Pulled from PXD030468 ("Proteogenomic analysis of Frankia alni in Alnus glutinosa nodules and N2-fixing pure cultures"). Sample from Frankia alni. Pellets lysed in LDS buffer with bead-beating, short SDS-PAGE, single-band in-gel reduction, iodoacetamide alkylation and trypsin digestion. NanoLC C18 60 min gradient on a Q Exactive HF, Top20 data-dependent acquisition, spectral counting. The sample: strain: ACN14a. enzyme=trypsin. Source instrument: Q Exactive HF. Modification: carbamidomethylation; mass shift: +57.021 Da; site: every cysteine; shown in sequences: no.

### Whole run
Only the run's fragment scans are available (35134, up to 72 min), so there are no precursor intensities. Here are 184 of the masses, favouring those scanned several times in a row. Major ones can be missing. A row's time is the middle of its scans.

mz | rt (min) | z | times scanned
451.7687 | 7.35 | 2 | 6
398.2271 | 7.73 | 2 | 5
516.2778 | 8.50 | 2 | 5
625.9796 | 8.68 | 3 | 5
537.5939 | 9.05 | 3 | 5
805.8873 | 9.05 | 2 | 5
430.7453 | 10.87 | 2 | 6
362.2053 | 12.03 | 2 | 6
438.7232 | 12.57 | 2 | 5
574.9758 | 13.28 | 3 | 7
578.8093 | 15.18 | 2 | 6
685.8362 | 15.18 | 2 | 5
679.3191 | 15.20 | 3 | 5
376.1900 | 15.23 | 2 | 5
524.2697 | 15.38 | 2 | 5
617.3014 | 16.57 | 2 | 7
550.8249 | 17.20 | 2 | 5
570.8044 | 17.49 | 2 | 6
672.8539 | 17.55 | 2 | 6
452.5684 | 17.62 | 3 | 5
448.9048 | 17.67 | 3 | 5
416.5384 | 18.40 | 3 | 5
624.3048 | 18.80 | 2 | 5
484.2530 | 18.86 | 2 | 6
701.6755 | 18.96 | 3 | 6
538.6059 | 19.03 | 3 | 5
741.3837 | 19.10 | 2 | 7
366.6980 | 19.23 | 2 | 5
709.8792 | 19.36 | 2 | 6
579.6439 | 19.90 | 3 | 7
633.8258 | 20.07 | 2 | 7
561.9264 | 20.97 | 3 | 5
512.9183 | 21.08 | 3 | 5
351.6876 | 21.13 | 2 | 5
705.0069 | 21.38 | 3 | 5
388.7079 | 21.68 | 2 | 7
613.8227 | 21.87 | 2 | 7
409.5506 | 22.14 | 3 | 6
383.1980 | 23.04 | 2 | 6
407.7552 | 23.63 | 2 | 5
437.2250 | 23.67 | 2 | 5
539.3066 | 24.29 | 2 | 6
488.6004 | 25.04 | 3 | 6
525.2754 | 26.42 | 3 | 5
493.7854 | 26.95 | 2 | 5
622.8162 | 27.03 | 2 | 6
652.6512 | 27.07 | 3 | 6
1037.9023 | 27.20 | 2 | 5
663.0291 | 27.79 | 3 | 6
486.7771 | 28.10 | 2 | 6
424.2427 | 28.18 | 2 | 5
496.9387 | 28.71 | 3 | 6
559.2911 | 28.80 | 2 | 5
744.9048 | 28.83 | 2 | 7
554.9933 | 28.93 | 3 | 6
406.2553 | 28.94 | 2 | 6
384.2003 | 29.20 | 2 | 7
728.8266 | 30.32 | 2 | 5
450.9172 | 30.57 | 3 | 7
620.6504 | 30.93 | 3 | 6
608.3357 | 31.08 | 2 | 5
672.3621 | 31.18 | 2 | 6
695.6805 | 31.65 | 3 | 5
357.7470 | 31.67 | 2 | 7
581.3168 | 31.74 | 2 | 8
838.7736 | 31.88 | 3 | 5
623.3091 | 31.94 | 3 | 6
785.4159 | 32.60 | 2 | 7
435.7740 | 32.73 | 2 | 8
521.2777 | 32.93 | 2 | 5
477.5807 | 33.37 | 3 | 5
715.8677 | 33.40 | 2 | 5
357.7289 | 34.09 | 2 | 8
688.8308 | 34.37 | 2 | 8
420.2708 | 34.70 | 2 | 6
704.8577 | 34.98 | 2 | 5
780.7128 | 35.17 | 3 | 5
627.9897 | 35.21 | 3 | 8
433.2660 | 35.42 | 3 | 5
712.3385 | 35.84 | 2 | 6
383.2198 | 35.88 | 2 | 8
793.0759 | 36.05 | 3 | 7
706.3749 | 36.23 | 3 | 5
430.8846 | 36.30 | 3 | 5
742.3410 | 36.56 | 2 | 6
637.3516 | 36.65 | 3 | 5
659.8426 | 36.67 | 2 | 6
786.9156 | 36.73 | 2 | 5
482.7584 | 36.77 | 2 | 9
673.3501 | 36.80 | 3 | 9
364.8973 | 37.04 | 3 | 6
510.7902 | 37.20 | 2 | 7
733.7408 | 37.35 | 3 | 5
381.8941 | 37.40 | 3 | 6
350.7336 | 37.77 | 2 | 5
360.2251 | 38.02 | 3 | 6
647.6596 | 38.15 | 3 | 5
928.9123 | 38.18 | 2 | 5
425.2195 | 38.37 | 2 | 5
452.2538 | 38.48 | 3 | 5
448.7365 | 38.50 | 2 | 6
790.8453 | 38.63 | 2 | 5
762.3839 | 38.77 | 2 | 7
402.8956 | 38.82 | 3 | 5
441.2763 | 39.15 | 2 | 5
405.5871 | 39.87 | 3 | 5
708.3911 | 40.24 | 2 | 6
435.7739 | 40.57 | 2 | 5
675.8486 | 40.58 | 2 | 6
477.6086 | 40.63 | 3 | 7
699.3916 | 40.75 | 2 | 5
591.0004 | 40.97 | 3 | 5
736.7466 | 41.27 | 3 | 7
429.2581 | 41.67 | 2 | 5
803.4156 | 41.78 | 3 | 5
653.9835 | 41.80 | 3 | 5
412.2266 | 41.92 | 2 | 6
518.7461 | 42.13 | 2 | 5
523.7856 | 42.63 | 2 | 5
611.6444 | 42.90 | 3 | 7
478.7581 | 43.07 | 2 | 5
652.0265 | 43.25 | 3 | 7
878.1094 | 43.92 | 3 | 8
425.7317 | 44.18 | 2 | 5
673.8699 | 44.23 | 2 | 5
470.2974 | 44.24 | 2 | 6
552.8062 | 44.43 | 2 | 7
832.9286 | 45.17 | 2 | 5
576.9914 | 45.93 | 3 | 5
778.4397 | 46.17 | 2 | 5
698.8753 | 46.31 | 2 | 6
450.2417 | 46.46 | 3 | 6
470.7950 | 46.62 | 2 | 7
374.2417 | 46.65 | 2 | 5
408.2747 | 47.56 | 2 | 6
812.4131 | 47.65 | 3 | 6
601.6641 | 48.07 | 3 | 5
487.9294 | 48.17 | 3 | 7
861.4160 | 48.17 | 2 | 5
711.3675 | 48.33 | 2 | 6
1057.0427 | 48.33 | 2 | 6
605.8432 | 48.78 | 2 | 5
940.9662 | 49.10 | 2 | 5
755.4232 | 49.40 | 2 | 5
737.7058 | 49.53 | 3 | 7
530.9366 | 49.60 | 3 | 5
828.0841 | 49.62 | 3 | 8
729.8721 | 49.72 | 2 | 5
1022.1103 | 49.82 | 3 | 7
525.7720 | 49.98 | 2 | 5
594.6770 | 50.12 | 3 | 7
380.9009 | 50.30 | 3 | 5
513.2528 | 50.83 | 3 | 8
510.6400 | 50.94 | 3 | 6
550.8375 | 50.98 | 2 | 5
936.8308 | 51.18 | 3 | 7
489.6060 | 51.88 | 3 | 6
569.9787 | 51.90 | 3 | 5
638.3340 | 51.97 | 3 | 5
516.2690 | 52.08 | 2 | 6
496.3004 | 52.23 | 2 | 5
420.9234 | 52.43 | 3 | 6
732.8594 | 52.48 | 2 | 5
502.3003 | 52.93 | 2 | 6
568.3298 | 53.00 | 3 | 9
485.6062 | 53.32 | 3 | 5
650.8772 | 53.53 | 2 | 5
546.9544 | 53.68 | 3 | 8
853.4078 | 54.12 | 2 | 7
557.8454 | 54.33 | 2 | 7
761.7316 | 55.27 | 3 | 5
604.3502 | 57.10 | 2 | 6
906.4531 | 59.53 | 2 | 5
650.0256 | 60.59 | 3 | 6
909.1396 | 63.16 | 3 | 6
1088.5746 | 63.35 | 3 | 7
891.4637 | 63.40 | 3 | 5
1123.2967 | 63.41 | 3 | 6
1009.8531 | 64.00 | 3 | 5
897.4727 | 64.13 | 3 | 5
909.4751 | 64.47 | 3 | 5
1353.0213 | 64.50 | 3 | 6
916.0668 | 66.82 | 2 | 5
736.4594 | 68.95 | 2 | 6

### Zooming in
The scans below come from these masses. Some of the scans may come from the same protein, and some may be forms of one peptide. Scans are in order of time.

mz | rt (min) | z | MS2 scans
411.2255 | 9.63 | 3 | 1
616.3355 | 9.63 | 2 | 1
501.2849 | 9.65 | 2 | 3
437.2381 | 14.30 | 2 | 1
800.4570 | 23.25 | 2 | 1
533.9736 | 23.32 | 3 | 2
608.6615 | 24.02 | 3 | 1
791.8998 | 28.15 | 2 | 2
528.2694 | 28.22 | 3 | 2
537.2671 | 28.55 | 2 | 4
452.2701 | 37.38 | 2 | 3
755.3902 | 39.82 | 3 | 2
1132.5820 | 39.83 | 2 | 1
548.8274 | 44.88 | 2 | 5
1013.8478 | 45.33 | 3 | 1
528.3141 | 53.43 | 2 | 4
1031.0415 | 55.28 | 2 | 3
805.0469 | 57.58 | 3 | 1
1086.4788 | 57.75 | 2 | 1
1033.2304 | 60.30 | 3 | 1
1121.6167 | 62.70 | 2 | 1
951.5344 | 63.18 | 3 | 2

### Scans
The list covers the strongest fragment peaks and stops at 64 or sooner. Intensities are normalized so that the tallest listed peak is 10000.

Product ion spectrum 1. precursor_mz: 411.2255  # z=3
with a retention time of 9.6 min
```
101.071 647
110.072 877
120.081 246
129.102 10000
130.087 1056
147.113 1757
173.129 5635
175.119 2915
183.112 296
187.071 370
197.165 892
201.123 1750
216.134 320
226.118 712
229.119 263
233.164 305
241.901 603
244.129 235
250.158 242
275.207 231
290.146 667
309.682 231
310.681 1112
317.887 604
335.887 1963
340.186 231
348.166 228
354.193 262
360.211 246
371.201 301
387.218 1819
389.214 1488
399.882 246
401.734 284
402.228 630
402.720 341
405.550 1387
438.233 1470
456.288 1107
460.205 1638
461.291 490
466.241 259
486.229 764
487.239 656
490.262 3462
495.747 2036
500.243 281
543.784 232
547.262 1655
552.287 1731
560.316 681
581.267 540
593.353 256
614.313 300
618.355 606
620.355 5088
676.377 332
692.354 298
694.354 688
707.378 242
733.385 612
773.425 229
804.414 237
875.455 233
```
Peaks accounted for: 175.119: y1, 290.146: y2, 309.682: y5++, 340.186: b3-NH3, 371.201: y3-H2O, 389.214: y3, 405.550: parent-NH3+++, 438.233: y8++, 487.239: y9-NH3++, 490.262: y4, 495.747: y9++, 552.287: y10++, 614.313: b6, 618.355: y5, 733.385: y6, 804.414: y7, 875.455: y8
Proposed sequence: KLDAADKTVDR (prob. 0.99)
From: Electron transfer flavoprotein subunit beta (fixA, Q0RDG6)

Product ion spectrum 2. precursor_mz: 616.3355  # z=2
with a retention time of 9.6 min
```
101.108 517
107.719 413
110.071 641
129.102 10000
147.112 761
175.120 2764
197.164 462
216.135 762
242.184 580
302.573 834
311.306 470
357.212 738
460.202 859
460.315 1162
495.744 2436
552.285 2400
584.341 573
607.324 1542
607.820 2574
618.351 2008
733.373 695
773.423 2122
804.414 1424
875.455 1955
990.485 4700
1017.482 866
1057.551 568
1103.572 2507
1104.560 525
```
The same neutral mass as scan 1, in a different charge state and at about the same time. Shared peaks include that scan's y1, y5, y6, y7, y8, y9++ and y10++.
Peaks accounted for: 101.108: a1, 175.120: y1, 242.184: b2, 357.212: b3, 495.744: y9++, 552.285: y10++, 607.324: parent-H2O++, 607.820: parent-NH3++, 618.351: y5, 733.373: y6, 804.414: y7, 875.455: y8, 990.485: y9, 1057.551: b10, 1103.572: y10
Proposed sequence: KLDAADKTVDR (prob. 0.99)
From: Electron transfer flavoprotein subunit beta (fixA, Q0RDG6)

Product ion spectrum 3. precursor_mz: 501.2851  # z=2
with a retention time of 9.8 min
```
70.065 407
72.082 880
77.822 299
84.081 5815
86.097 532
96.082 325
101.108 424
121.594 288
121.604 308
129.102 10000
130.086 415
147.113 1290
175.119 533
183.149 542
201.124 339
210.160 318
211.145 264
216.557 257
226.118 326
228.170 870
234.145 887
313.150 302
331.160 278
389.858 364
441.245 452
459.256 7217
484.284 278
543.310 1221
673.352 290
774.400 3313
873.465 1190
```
Peaks accounted for: 70.065: imm(P), 72.082: imm(V), 84.081: imm(K-NH3), 101.108: a1, 129.102: y1-H2O, 130.086: y1-NH3, 147.113: y1, 201.124: int(VT), 210.160: b2-H2O, 211.145: b2-NH3, 226.118: int(PGA), 228.170: b2, 234.145: y2, 313.150: int(PGAS), 441.245: y5-H2O, 459.256: y5, 543.310: b5, 673.352: y7, 774.400: y8, 873.465: y9
Proposed sequence: KVTVDPGASK (prob. 0.99)
From: Electron transfer flavoprotein subunit beta (fixA, Q0RDG6)

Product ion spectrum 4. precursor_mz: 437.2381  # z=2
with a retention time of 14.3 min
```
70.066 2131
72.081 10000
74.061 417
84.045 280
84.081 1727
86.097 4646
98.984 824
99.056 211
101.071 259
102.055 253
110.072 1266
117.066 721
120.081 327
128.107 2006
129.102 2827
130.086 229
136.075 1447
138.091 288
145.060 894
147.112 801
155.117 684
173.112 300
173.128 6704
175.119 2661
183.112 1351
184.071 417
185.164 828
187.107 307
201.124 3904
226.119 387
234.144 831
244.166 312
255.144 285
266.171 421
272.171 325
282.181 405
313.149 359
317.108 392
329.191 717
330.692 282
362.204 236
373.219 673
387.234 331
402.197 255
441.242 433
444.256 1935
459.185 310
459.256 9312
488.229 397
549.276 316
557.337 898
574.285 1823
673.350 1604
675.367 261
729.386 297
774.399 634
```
Relative to scan 3, this peptide measures about 128.09 Da lighter. Recurring here: scan 3's y1, y2, y5, y7 and y8.
Peaks accounted for: 70.066: imm(P), 72.081: imm(V), 74.061: imm(T), 84.081: imm(K-NH3), 129.102: y1-H2O, 130.086: y1-NH3, 147.112: y1, 173.128: a2, 183.112: b2-H2O, 201.124: b2, 226.119: int(PGA), 234.144: y2, 282.181: b3-H2O, 313.149: int(PGAS), 362.204: y4, 441.242: y5-H2O, 459.256: y5, 574.285: y6, 673.350: y7, 774.399: y8
Proposed sequence: VTVDPGASK (prob. 0.99)
From: Electron transfer flavoprotein subunit beta (fixA, Q0RDG6)

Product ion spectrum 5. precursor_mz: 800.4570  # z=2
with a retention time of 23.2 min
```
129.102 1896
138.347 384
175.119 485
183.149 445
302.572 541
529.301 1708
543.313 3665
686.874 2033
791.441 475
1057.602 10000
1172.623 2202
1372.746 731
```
Against scan 3, this peptide measures about 598.34 Da heavier. Recurring here: scan 3's b5. Moved by the same mass: that scan's y5 to 1057.602 (y10 here), y8 to 1372.746 (y13 here).
Peaks accounted for: 175.119: y1, 529.301: y10++, 543.313: b5, 686.874: y13++, 791.441: parent-H2O++, 1057.602: y10, 1172.623: y11, 1372.746: y13
Proposed sequence: KVTVDPGASKVTIER (prob. 0.90)
From: Electron transfer flavoprotein subunit beta (fixA, Q0RDG6)

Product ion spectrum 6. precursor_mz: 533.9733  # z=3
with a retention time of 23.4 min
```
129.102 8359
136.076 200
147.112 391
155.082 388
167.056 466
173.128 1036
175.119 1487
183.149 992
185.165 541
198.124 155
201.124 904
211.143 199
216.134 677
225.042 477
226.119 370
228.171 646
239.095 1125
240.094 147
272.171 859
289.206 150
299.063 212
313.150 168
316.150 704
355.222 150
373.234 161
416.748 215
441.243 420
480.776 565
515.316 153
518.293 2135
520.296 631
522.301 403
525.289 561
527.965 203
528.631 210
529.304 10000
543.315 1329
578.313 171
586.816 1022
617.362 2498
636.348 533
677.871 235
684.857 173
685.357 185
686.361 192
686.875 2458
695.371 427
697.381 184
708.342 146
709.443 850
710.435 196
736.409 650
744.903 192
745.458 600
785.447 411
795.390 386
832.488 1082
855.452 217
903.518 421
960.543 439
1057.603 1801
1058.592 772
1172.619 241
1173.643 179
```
Same neutral mass as scan 5, at another charge and at about the same time. Shared peaks include scan 5's b5, y1, y10, y10++, y11 and y13++.
Peaks accounted for: 155.082: int(PG), 173.128: int(VT-CO), 175.119: y1, 198.124: int(SK-H2O), 201.124: int(VT), 211.143: b2-NH3, 216.134: int(SK), 226.119: int(PGA), 228.171: b2, 313.150: int(PGAS), 316.150: int(TVD), 373.234: y6++, 416.748: y7++, 441.243: int(PGASK), 480.776: y9++, 515.316: a5, 518.293: y4, 520.296: y10-H2O++, 527.965: parent-H2O+++, 529.304: y10++, 543.315: b5, 586.816: y11++, 617.362: y5, 636.348: y12++, 677.871: y13-H2O++, 686.875: y13++, 697.381: b7, 736.409: y14++, 745.458: y6, 832.488: y7, 855.452: b9, 903.518: y8, 960.543: y9, 1057.603: y10, 1172.619: y11
Proposed sequence: KVTVDPGASKVTIER (prob. 0.99)
From: Electron transfer flavoprotein subunit beta (fixA, Q0RDG6)

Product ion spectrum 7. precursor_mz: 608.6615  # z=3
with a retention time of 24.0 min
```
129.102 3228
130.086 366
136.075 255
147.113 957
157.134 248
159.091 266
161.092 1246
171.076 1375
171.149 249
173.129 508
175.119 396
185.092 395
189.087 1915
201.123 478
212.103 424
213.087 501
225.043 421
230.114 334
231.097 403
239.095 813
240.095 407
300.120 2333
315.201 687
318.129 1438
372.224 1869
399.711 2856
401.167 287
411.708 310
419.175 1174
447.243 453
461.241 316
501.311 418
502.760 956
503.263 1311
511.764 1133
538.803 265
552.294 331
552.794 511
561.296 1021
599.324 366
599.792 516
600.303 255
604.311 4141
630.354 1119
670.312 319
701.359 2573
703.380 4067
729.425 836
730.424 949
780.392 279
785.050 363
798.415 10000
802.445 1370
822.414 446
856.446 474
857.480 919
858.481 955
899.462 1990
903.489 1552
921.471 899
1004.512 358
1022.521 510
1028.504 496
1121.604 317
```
Peaks accounted for: 129.102: y1-H2O, 130.086: y1-NH3, 147.113: y1, 201.123: y2-NH3, 315.201: y3, 372.224: y4, 411.708: b8++, 461.241: b9++, 502.760: b10-H2O++, 503.263: y5, 511.764: b10++, 552.294: b11-H2O++, 552.794: b11-NH3++, 561.296: b11++, 604.311: y6, 703.380: y7, 802.445: y8, 822.414: b8, 903.489: y9, 921.471: b9, 1004.512: b10-H2O, 1022.521: b10, 1121.604: b11
Proposed sequence: IKEAHGGEVTVVTMGPAK (prob. 0.99)
From: Electron transfer flavoprotein subunit beta (fixA, Q0RDG6)

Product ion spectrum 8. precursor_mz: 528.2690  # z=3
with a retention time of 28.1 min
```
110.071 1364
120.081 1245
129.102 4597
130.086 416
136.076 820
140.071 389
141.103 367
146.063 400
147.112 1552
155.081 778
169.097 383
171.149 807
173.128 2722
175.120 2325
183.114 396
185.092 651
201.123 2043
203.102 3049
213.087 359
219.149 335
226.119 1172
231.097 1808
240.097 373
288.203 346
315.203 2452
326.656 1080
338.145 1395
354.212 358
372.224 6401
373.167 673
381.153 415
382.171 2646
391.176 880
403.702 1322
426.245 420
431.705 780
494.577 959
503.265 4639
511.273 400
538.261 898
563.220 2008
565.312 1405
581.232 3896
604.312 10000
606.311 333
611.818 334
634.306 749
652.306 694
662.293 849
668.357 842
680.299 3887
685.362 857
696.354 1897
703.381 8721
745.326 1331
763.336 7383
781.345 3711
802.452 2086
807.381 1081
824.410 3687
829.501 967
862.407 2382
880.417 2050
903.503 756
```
Against scan 7, the neutral mass is about 241.18 Da lighter. Shared peaks include scan 7's y1, y3, y4, y5, y6, y7, y8 and y9. Shifted by that mass, divided by the ion's charge: that scan's b8 to 581.232 (b6 here), b9 to 680.299 (b7 here), b10 to 781.345 (b8 here), b10++ to 391.176 (b8++ here), b11 to 880.417 (b9 here).
Peaks accounted for: 110.071: imm(H), 129.102: y1-H2O, 130.086: y1-NH3, 141.103: int(PA-CO), 147.112: y1, 155.081: int(GP), 169.097: int(PA), 201.123: y2-NH3, 226.119: int(GPA), 315.203: y3, 338.145: b3, 354.212: y4-H2O, 372.224: y4, 381.153: int(HGGE), 382.171: b8-H2O++, 391.176: b8++, 431.705: b9-H2O++, 503.265: y5, 563.220: b6-H2O, 581.232: b6, 604.312: y6, 652.306: a7, 662.293: b7-H2O, 680.299: b7, 703.381: y7, 763.336: b8-H2O, 781.345: b8, 802.452: y8, 862.407: b9-H2O, 880.417: b9, 903.503: y9
Proposed sequence: EAHGGEVTVVTMGPAK (prob. 0.99)
From: Electron transfer flavoprotein subunit beta (fixA, Q0RDG6)

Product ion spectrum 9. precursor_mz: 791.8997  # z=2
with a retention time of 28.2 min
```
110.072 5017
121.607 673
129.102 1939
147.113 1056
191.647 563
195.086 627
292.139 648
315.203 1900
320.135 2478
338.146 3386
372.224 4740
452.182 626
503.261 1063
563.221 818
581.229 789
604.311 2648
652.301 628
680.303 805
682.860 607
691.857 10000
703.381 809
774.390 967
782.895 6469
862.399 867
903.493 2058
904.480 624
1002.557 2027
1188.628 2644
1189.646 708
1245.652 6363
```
The same neutral mass as scan 8, at another charge and at about the same time. Shared peaks include scan 8's b7, y1, y3, y4, y5, y6, y7 and y9.
Peaks accounted for: 110.072: imm(H), 129.102: y1-H2O, 147.113: y1, 195.086: int(HG), 315.203: y3, 320.135: b3-H2O, 338.146: b3, 372.224: y4, 452.182: b5, 503.261: y5, 563.221: b6-H2O, 581.229: b6, 604.311: y6, 652.301: a7, 680.303: b7, 682.860: y14-H2O++, 691.857: y14++, 703.381: y7, 782.895: parent-H2O++, 862.399: b9-H2O, 903.493: y9, 1002.557: y10, 1188.628: y12, 1245.652: y13
Proposed sequence: EAHGGEVTVVTMGPAK (prob. 0.99)
From: Electron transfer flavoprotein subunit beta (fixA, Q0RDG6)

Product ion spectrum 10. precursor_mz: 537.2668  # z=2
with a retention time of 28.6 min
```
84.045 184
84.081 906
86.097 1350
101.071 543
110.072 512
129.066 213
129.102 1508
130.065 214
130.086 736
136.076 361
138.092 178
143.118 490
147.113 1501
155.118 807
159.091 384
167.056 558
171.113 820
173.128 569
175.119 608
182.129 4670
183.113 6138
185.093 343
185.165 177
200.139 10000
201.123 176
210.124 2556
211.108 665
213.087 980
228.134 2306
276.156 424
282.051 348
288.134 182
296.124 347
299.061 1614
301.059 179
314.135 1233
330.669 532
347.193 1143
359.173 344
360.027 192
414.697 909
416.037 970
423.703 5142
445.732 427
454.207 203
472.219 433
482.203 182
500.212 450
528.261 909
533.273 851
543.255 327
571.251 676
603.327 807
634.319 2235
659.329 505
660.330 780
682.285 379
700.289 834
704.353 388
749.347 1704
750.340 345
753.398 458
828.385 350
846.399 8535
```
Peaks accounted for: 84.045: imm(E-H2O), 84.081: imm(K-NH3), 101.071: a1, 129.102: y1-H2O, 130.086: y1-NH3, 147.113: y1, 159.091: imm(W), 185.093: int(PD-CO), 200.139: a2, 210.124: b2-H2O, 211.108: b2-NH3, 213.087: int(PD), 228.134: b2, 276.156: y2, 288.134: int(TW), 296.124: int(PDT-H2O), 314.135: int(PDT), 347.193: y3, 359.173: int(TWA), 414.697: y7-H2O++, 423.703: y7++, 500.212: int(PDTW), 528.261: parent-H2O++, 533.273: y4, 571.251: int(PDTWA), 634.319: y5, 700.289: int(PDTWAE), 749.347: y6, 828.385: y7-H2O, 846.399: y7
Proposed sequence: QVPDTWAEK (prob. 0.99)
From: Electron transfer flavoprotein subunit beta (fixA, Q0RDG6)

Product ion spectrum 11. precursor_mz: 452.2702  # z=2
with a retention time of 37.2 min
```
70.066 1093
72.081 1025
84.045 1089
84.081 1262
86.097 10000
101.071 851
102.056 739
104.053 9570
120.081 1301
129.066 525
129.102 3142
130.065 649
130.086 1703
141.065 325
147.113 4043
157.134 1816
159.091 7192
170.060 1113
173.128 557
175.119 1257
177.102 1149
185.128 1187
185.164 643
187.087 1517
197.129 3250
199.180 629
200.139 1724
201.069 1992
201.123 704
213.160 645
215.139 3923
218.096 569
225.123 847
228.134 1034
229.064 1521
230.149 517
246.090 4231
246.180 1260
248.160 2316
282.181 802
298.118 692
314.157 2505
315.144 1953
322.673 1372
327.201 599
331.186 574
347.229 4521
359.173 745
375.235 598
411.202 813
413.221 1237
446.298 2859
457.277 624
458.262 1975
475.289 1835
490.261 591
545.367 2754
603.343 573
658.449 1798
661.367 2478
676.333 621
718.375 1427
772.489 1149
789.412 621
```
Peaks accounted for: 72.081: imm(V), 84.081: imm(K-NH3), 86.097: imm(L/I), 104.053: imm(M), 129.102: y1-H2O, 130.086: y1-NH3, 147.113: y1, 173.128: int(VT-CO), 185.164: int(IV-CO), 200.139: int(NI-CO), 201.123: int(VT), 213.160: int(IV), 215.139: y4-NH3++, 218.096: a2, 228.134: int(NI), 229.064: b2-NH3, 246.090: b2, 246.180: y2, 327.201: int(NIV), 347.229: y3, 359.173: b3, 446.298: y4, 545.367: y5, 658.449: y6, 772.489: y7
Proposed sequence: MNIVVTVK (prob. 0.99)
From: Electron transfer flavoprotein subunit beta (fixA, Q0RDG6)

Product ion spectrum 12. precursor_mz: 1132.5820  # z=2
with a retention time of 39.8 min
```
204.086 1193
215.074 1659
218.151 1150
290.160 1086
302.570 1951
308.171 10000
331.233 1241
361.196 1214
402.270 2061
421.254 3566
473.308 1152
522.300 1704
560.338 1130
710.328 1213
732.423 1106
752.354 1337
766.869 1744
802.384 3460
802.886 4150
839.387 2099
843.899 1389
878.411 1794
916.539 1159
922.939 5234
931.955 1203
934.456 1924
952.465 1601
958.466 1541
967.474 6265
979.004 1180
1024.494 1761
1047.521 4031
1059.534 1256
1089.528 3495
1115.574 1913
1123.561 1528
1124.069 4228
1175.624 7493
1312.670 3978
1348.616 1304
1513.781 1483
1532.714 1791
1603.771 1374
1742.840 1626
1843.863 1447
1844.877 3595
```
Peaks accounted for: 218.151: y2, 290.160: b3-H2O, 308.171: b3, 331.233: y3, 402.270: y4, 421.254: b4, 473.308: y5, 522.300: b5, 560.338: y6, 710.328: b14++, 732.423: y8, 752.354: b7, 766.869: b15++, 802.384: b16++, 802.886: b16++ isotope, 839.387: b8, 843.899: b17-H2O++, 916.539: y10, 922.939: b19-H2O++, 931.955: b19++, 934.456: b9-H2O, 952.465: b9, 958.466: b20-H2O++, 967.474: b20++, 979.004: y20++, 1047.521: y21++, 1059.534: b22++, 1089.528: b10, 1123.561: parent-H2O++, 1124.069: parent-NH3++, 1175.624: y13, 1312.670: y14, 1348.616: b13, 1532.714: b15, 1603.771: b16, 1742.840: y18, 1844.877: b19-H2O
Proposed sequence: AVHLTDDSLHGSDALATSAALAK (prob. 0.99)
From: Electron transfer flavoprotein subunit beta (fixA, Q0RDG6)

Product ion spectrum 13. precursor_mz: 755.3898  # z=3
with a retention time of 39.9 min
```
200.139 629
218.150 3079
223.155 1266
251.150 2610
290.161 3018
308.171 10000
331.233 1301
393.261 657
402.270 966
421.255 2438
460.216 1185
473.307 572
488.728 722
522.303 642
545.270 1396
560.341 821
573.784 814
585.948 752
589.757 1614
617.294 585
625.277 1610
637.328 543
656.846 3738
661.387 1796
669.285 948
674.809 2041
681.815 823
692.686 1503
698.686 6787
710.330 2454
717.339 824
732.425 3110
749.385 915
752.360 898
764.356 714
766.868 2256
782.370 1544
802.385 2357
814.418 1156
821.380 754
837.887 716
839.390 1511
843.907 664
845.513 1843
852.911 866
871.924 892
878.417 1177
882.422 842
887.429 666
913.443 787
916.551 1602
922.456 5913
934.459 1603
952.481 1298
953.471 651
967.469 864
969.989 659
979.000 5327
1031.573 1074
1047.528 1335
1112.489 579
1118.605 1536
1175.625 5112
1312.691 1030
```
Same neutral mass as scan 12, in a different charge state and at about the same time. Shared peaks include that scan's y5, y6, y8, y10, y13, y14, y20++ and y21++.
Peaks accounted for: 200.139: y2-H2O, 218.150: y2, 223.155: int(HL-CO), 251.150: int(HL), 290.161: b3-H2O, 308.171: b3, 331.233: y3, 393.261: a4, 402.270: y4, 421.255: b4, 473.307: y5, 522.303: b5, 545.270: b10++, 560.341: y6, 573.784: b11++, 617.294: b12++, 637.328: b6, 656.846: y14++, 661.387: y7, 674.809: b13++, 698.686: y21+++, 710.330: b14++, 732.425: y8, 749.385: parent-H2O+++, 752.360: b7, 766.868: b15++, 802.385: b16++, 814.418: y17++, 821.380: b8-H2O, 839.390: b8, 843.907: b17-H2O++, 845.513: y9, 852.911: b17++, 871.924: y18++, 887.429: b18-H2O++, 913.443: y19-H2O++, 916.551: y10, 922.456: y19++, 934.459: b9-H2O, 952.481: b9, 967.469: b20++, 969.989: y20-H2O++, 979.000: y20++, 1031.573: y11, 1047.528: y21++, 1118.605: y12, 1175.625: y13, 1312.691: y14
Proposed sequence: AVHLTDDSLHGSDALATSAALAK (prob. 0.99)
From: Electron transfer flavoprotein subunit beta (fixA, Q0RDG6)

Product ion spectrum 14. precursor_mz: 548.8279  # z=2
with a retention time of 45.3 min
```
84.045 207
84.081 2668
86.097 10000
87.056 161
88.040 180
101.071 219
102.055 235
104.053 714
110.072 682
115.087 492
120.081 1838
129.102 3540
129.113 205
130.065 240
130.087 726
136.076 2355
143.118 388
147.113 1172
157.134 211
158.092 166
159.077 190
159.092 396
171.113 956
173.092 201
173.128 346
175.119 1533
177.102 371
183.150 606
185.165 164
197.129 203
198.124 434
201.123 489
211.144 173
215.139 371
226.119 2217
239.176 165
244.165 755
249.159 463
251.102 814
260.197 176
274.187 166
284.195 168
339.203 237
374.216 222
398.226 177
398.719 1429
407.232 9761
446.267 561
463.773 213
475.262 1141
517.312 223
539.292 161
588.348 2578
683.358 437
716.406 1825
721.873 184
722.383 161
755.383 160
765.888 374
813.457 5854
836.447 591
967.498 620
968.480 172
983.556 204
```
Peaks accounted for: 84.045: imm(Q-NH3), 86.097: imm(L/I), 101.071: imm(Q), 129.113: imm(R), 143.118: a2, 158.092: y1-NH3, 171.113: b2, 175.119: y1, 183.150: int(LP-CO), 197.129: int(LT-H2O), 198.124: int(PQ-CO), 211.144: int(LP), 215.139: int(LT), 226.119: int(PQ), 284.195: b3, 339.203: int(LPQ), 374.216: y3, 398.226: y7-H2O++, 398.719: y7-NH3++, 407.232: y7++, 463.773: y8++, 475.262: y4, 588.348: y5, 716.406: y6, 813.457: y7, 983.556: y9
Proposed sequence: LGLPQLTQAR (prob. 0.99)
From: Electron transfer flavoprotein subunit beta (fixA, Q0RDG6)

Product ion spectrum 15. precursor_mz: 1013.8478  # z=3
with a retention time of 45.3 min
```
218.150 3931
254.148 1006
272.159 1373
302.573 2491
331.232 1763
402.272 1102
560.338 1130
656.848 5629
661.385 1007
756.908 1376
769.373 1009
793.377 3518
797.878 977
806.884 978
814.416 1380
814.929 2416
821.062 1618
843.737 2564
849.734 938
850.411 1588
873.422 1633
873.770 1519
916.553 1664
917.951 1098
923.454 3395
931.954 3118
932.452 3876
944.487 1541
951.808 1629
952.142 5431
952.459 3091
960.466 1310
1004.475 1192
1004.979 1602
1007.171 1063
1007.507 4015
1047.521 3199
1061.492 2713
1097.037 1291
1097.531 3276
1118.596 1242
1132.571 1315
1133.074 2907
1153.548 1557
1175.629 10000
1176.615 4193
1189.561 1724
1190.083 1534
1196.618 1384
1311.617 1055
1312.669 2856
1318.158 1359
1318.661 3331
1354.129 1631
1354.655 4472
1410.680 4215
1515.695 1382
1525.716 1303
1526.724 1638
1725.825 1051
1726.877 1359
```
Peaks accounted for: 218.150: y2, 254.148: b3-H2O, 272.159: b3, 331.232: y3, 402.272: y4, 560.338: y6, 656.848: y14++, 661.385: y7, 756.908: y16++, 797.878: b16-H2O++, 806.884: b16++, 814.416: y17++, 916.553: y10, 923.454: b18-NH3++, 931.954: b18++, 932.452: b18++ isotope, 944.487: b10, 951.808: y29+++, 952.142: y29+++ isotope, 960.466: b19++, 1007.171: parent-H2O+++, 1007.507: parent-NH3+++, 1047.521: y21++, 1061.492: b21++, 1097.037: b22++, 1097.531: b22++ isotope, 1118.596: y12, 1132.571: y23++, 1133.074: y23++ isotope, 1153.548: b23++, 1175.629: y13, 1176.615: b12-H2O, 1196.618: y24++, 1312.669: y14, 1318.158: y27++, 1318.661: b27++, 1354.129: b28++, 1410.680: b14, 1525.716: b15, 1526.724: b15 isotope, 1725.825: b17
Proposed sequence: ALSMGADKAVHLTDDSLHGSDALATSAALAK with an M+2 precursor (prob. 0.99)
From: Electron transfer flavoprotein subunit beta (fixA, Q0RDG6)

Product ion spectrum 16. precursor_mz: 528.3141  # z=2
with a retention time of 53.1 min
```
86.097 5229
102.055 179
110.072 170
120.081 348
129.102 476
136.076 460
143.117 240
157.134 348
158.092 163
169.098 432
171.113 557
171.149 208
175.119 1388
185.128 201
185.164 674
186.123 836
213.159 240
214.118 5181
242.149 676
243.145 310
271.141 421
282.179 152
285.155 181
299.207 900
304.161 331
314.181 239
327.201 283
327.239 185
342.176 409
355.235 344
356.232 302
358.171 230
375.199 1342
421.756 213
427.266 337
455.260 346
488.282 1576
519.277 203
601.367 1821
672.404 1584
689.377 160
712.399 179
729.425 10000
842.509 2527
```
Peaks accounted for: 86.097: imm(L/I), 102.055: imm(E), 143.117: int(IG-CO), 157.134: int(AL-CO), 158.092: y1-NH3, 171.113: int(IG), 175.119: y1, 185.128: int(AL), 185.164: int(VI-CO), 186.123: a3, 213.159: int(VI), 214.118: b3, 242.149: int(IGA), 299.207: a4, 304.161: y2, 327.201: b4, 355.235: int(IGAL), 358.171: y3-NH3, 375.199: y3, 421.756: y8++, 427.266: a6, 455.260: b6, 488.282: y4, 601.367: y5, 672.404: y6, 712.399: y7-NH3, 729.425: y7, 842.509: y8
Proposed sequence: GGVIGALLAER (prob. 0.99)
From: Electron transfer flavoprotein subunit beta (fixA, Q0RDG6)

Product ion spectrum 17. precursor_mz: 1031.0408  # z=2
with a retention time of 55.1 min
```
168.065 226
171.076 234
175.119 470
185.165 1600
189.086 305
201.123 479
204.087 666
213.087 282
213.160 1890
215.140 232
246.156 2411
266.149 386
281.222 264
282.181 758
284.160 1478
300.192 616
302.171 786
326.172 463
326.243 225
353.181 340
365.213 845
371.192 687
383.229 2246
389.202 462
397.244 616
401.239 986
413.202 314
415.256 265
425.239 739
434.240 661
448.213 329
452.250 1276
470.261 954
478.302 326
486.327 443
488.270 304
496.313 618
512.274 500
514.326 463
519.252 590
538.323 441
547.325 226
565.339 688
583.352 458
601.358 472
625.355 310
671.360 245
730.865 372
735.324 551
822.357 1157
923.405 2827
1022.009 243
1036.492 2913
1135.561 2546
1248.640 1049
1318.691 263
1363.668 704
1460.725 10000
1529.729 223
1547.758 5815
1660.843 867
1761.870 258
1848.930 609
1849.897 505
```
Peaks accounted for: 171.076: int(ST-H2O), 175.119: y1, 185.165: a2, 189.086: int(ST), 201.123: int(IS), 213.087: int(PD), 213.160: b2, 215.140: int(TL), 246.156: y2, 282.181: b3-H2O, 284.160: int(IST-H2O), 300.192: b3, 302.171: int(IST), 326.172: int(PDI), 326.243: int(IVI), 383.229: b4-H2O, 389.202: int(STLS), 401.239: b4, 413.202: int(LSPD), 415.256: int(ISTL), 425.239: int(PDIV), 448.213: y4, 486.327: a5, 496.313: b5-H2O, 514.326: b5, 519.252: y5, 538.323: int(PDIVI), 583.352: b6-H2O, 601.358: b6, 730.865: y14++, 735.324: y7, 822.357: y8, 923.405: y9, 1036.492: y10, 1135.561: y11, 1248.640: y12, 1363.668: y13, 1460.725: y14, 1529.729: y15-H2O, 1547.758: y15, 1660.843: y16, 1761.870: y17, 1848.930: y18
Proposed sequence: VISTLSPDIVITSSEASDAR (prob. 0.99)
From: Electron transfer flavoprotein subunit beta (fixA, Q0RDG6)

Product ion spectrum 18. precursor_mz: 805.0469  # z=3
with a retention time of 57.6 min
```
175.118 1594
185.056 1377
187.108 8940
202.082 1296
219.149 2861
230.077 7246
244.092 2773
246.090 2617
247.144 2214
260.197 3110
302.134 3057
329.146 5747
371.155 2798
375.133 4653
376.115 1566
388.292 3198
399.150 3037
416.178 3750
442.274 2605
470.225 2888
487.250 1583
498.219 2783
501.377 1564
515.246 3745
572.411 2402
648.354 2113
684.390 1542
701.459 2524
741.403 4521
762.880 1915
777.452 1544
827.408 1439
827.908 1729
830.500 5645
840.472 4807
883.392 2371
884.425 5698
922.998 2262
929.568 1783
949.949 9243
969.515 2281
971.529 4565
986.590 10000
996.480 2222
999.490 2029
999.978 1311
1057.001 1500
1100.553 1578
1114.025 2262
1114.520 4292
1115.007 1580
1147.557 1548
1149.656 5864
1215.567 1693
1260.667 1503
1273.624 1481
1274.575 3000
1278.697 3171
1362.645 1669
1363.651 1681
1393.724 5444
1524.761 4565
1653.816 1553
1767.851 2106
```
Peaks accounted for: 187.108: b2, 202.082: int(DN-CO), 230.077: int(DN), 244.092: int(NE), 246.090: int(MN), 260.197: y2, 302.134: b3, 329.146: int(VDN), 375.133: int(MNE), 376.115: int(EMD), 388.292: y3, 399.150: b4-NH3, 416.178: b4, 487.250: a5, 498.219: b5-NH3, 501.377: y4, 515.246: b5, 572.411: y5, 701.459: y6, 762.880: y13++, 827.408: y14++, 827.908: y14++ isotope, 830.500: y7, 884.425: y15++, 929.568: y8, 949.949: y16++, 986.590: y9, 999.490: y17++, 1114.025: y19++, 1114.520: y19++ isotope, 1149.656: y10, 1278.697: y11, 1393.724: y12, 1524.761: y13, 1653.816: y14, 1767.851: y15
Proposed sequence: SVDNVMNEMDEYGVEEALKIK (prob. 0.99)
From: Electron transfer flavoprotein subunit beta (fixA, Q0RDG6)

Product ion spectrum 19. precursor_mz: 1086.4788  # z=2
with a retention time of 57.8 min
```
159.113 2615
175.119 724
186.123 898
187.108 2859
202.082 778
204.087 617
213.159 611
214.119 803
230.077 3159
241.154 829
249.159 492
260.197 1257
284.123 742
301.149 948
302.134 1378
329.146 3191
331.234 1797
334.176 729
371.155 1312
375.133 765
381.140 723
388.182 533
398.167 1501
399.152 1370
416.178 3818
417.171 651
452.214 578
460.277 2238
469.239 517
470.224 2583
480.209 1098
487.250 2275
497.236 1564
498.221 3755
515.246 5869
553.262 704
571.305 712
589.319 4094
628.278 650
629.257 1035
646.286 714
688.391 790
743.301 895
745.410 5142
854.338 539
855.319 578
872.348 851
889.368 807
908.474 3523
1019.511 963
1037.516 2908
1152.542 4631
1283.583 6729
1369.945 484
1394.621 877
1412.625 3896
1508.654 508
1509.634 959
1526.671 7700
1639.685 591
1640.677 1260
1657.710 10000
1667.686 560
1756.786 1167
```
Against scan 18, the neutral mass is about 241.18 Da lighter. The peaks in common include scan 18's b2, b3, b4, b5 and y2. Moved by the same mass: scan 18's y5 to 331.234 (y3 here), y6 to 460.277 (y4 here), y7 to 589.319 (y5 here), y8 to 688.391 (y6 here), y9 to 745.410 (y7 here).
Peaks accounted for: 159.113: a2, 186.123: int(NV-CO), 187.108: b2, 202.082: int(DN-CO), 214.119: int(NV), 230.077: int(DN), 260.197: y2, 284.123: b3-H2O, 302.134: b3, 329.146: int(VDN), 331.234: y3, 375.133: int(MNE), 388.182: a4, 398.167: b4-H2O, 399.152: b4-NH3, 416.178: b4, 460.277: y4, 487.250: a5, 497.236: b5-H2O, 498.221: b5-NH3, 515.246: b5, 571.305: y5-H2O, 589.319: y5, 628.278: b6-H2O, 629.257: b6-NH3, 646.286: b6, 688.391: y6, 743.301: b7-NH3, 745.410: y7, 872.348: b8-NH3, 889.368: b8, 908.474: y8, 1019.511: y9-H2O, 1037.516: y9, 1152.542: y10, 1283.583: y11, 1394.621: y12-H2O, 1412.625: y12, 1508.654: y13-H2O, 1509.634: y13-NH3, 1526.671: y13, 1639.685: y14-H2O, 1640.677: y14-NH3, 1657.710: y14, 1756.786: y15
Proposed sequence: SVDNVMNEMDEYGVEEALK (prob. 0.99)
From: Electron transfer flavoprotein subunit beta (fixA, Q0RDG6)

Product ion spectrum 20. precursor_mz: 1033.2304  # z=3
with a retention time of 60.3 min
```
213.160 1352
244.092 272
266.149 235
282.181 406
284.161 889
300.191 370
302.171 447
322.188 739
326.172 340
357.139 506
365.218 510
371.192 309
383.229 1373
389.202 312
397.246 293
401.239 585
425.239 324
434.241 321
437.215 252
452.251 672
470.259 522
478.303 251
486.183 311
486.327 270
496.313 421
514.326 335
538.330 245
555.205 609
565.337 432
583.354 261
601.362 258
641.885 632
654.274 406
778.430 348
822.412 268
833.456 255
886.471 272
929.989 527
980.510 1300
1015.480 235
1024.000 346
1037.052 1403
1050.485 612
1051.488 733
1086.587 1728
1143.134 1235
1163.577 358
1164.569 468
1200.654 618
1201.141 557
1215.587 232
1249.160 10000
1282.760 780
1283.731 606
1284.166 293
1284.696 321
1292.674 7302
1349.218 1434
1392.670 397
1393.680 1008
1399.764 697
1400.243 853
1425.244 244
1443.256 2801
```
Against scan 17, this peptide measures about 1036.60 Da heavier. The peaks in common include that scan's b2, b3, b4, b5 and b6. Moved by the same mass: that scan's y2 to 1282.760 (y13 here).
Peaks accounted for: 213.160: b2, 282.181: b3-H2O, 284.161: int(IST-H2O), 300.191: b3, 302.171: int(IST), 326.172: int(PDI), 365.218: y7++, 383.229: b4-H2O, 389.202: int(STLS), 401.239: b4, 425.239: int(PDIV), 486.327: a5, 496.313: b5-H2O, 514.326: b5, 583.354: b6-H2O, 601.362: b6, 641.885: y13++, 778.430: y16++, 886.471: y18++, 929.989: y19++, 980.510: y20++, 1037.052: y21++, 1086.587: y22++, 1143.134: y23++, 1200.654: y24++, 1249.160: b26++, 1282.760: y13, 1284.166: y26-NH3++, 1292.674: y26++, 1349.218: y27++, 1399.764: y28++, 1443.256: y29++
Proposed sequence: VISTLSPDIVITSSEASDARGGVIGALLAER (prob. 0.99)
From: Electron transfer flavoprotein subunit beta (fixA, Q0RDG6)

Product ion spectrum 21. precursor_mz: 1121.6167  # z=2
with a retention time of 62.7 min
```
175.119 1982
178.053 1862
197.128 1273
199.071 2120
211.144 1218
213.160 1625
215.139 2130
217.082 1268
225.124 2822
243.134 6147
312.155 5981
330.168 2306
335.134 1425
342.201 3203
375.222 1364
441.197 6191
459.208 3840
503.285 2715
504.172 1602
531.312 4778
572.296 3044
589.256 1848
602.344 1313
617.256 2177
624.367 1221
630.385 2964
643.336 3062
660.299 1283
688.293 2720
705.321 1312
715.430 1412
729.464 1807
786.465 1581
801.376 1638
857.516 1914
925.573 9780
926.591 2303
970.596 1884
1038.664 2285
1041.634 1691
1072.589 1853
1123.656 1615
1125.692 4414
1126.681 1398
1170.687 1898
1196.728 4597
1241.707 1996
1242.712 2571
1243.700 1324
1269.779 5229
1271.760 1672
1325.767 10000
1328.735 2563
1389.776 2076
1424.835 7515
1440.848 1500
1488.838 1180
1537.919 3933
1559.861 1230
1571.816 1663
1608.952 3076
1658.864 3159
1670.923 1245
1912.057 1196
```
Peaks accounted for: 335.134: int(NGY), 342.201: int(LVE), 375.222: y3, 531.312: y5, 617.256: b6-NH3, 630.385: y6, 688.293: b7-NH3, 705.321: b7, 801.376: b8-NH3, 925.573: y9, 1038.664: y10, 1125.692: y11, 1196.728: y12, 1325.767: y13, 1424.835: y14, 1537.919: y15, 1608.952: y16
Proposed sequence: LADNGYALVEASLPVVVGVVEK (prob. 0.99)
From: Electron transfer flavoprotein subunit beta (fixA, Q0RDG6)

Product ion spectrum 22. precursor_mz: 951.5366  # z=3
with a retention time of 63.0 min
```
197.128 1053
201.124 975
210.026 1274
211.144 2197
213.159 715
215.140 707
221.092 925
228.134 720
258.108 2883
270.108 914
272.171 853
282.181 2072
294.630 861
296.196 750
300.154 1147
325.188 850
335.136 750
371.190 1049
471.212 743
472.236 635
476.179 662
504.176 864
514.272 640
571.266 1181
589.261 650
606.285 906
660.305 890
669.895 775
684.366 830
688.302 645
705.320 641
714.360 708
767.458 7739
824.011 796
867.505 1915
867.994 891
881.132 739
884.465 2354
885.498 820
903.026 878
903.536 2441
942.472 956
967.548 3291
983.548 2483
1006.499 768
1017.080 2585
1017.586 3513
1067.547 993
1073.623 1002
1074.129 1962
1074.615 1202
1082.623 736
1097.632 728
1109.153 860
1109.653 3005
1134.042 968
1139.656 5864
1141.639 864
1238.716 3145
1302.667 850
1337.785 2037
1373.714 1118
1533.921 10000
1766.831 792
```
Peaks accounted for: 197.128: int(PV), 201.124: int(SL), 211.144: int(LP), 213.159: int(LV), 221.092: int(GY), 228.134: int(IN), 272.171: y2, 296.196: int(PVV), 300.154: b3, 335.136: int(NGY), 471.212: b5, 514.272: y4, 688.302: b7-NH3, 705.320: b7, 767.458: y14++, 824.011: y15++, 867.505: y16++, 903.026: y17++, 967.548: y18++, 983.548: y8, 1017.080: y19++, 1017.586: y19++ isotope, 1073.623: y20++, 1074.129: y20++ isotope, 1082.623: y9, 1109.153: y21++, 1109.653: y21++ isotope, 1139.656: y10, 1238.716: y11, 1337.785: y12, 1533.921: y14
Proposed sequence: LADNGYALVEASLPVVVGVVEKINQPR with an M+2 precursor (prob. 0.99)
From: Electron transfer flavoprotein subunit beta (fixA, Q0RDG6)

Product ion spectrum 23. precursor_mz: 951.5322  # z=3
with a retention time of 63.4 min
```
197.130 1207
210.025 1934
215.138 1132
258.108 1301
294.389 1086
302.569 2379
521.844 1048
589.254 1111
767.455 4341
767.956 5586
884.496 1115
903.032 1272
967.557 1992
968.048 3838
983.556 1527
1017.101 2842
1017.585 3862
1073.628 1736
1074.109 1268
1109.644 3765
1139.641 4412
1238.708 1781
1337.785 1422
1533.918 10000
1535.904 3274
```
Peaks accounted for: 197.130: int(PV), 767.455: y14++, 767.956: y14++ isotope, 884.496: y7, 903.032: y17++, 967.557: y18++, 983.556: y8, 1017.101: y19++, 1073.628: y20++, 1139.641: y10, 1238.708: y11, 1337.785: y12, 1533.918: y14
Proposed sequence: LADNGYALVEASLPVVVGVVEKINQPR with an M+2 precursor (prob. 0.80) / LADN(+0.98)GYALVEASLPVVVGVVEKINQPR with an M+1 precursor (prob. 0.10)
From: Electron transfer flavoprotein subunit beta (fixA, Q0RDG6)

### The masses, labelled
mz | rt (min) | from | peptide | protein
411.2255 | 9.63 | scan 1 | KLDAADKTVDR | fixA
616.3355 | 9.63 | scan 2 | KLDAADKTVDR | fixA
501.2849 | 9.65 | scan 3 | KVTVDPGASK | fixA
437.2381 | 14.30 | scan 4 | VTVDPGASK | fixA
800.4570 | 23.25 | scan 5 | KVTVDPGASKVTIER | fixA
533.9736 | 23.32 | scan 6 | KVTVDPGASKVTIER | fixA
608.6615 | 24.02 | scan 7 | IKEAHGGEVTVVTMGPAK | fixA
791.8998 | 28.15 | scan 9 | EAHGGEVTVVTMGPAK | fixA
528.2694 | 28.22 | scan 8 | EAHGGEVTVVTMGPAK | fixA
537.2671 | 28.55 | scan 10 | QVPDTWAEK | fixA
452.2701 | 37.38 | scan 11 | MNIVVTVK | fixA
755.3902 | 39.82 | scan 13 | AVHLTDDSLHGSDALATSAALAK | fixA
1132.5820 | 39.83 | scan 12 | AVHLTDDSLHGSDALATSAALAK | fixA
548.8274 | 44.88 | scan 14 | LGLPQLTQAR | fixA
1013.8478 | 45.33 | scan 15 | ALSMGADKAVHLTDDSLHGSDALATSAALAK with an M+2 precursor | fixA
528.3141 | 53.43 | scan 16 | GGVIGALLAER | fixA
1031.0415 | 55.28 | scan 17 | VISTLSPDIVITSSEASDAR | fixA
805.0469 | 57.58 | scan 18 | SVDNVMNEMDEYGVEEALKIK | fixA
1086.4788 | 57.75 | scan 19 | SVDNVMNEMDEYGVEEALK | fixA
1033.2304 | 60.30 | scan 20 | VISTLSPDIVITSSEASDARGGVIGALLAER | fixA
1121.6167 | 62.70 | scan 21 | LADNGYALVEASLPVVVGVVEK | fixA
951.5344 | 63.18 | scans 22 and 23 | LADNGYALVEASLPVVVGVVEKINQPR with an M+2 precursor | fixA

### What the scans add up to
- Scans 1, 2, 3, 4, 5, 6, 7, 8, 9, 10, 11, 12, 13, 14, 15, 16, 17, 18, 19, 20, 21, 22 and 23: 18 peptides of Electron transfer flavoprotein subunit beta (fixA, Q0RDG6). These scans cover residues 1-28, 30-66 and 74-187 of its 261 residues.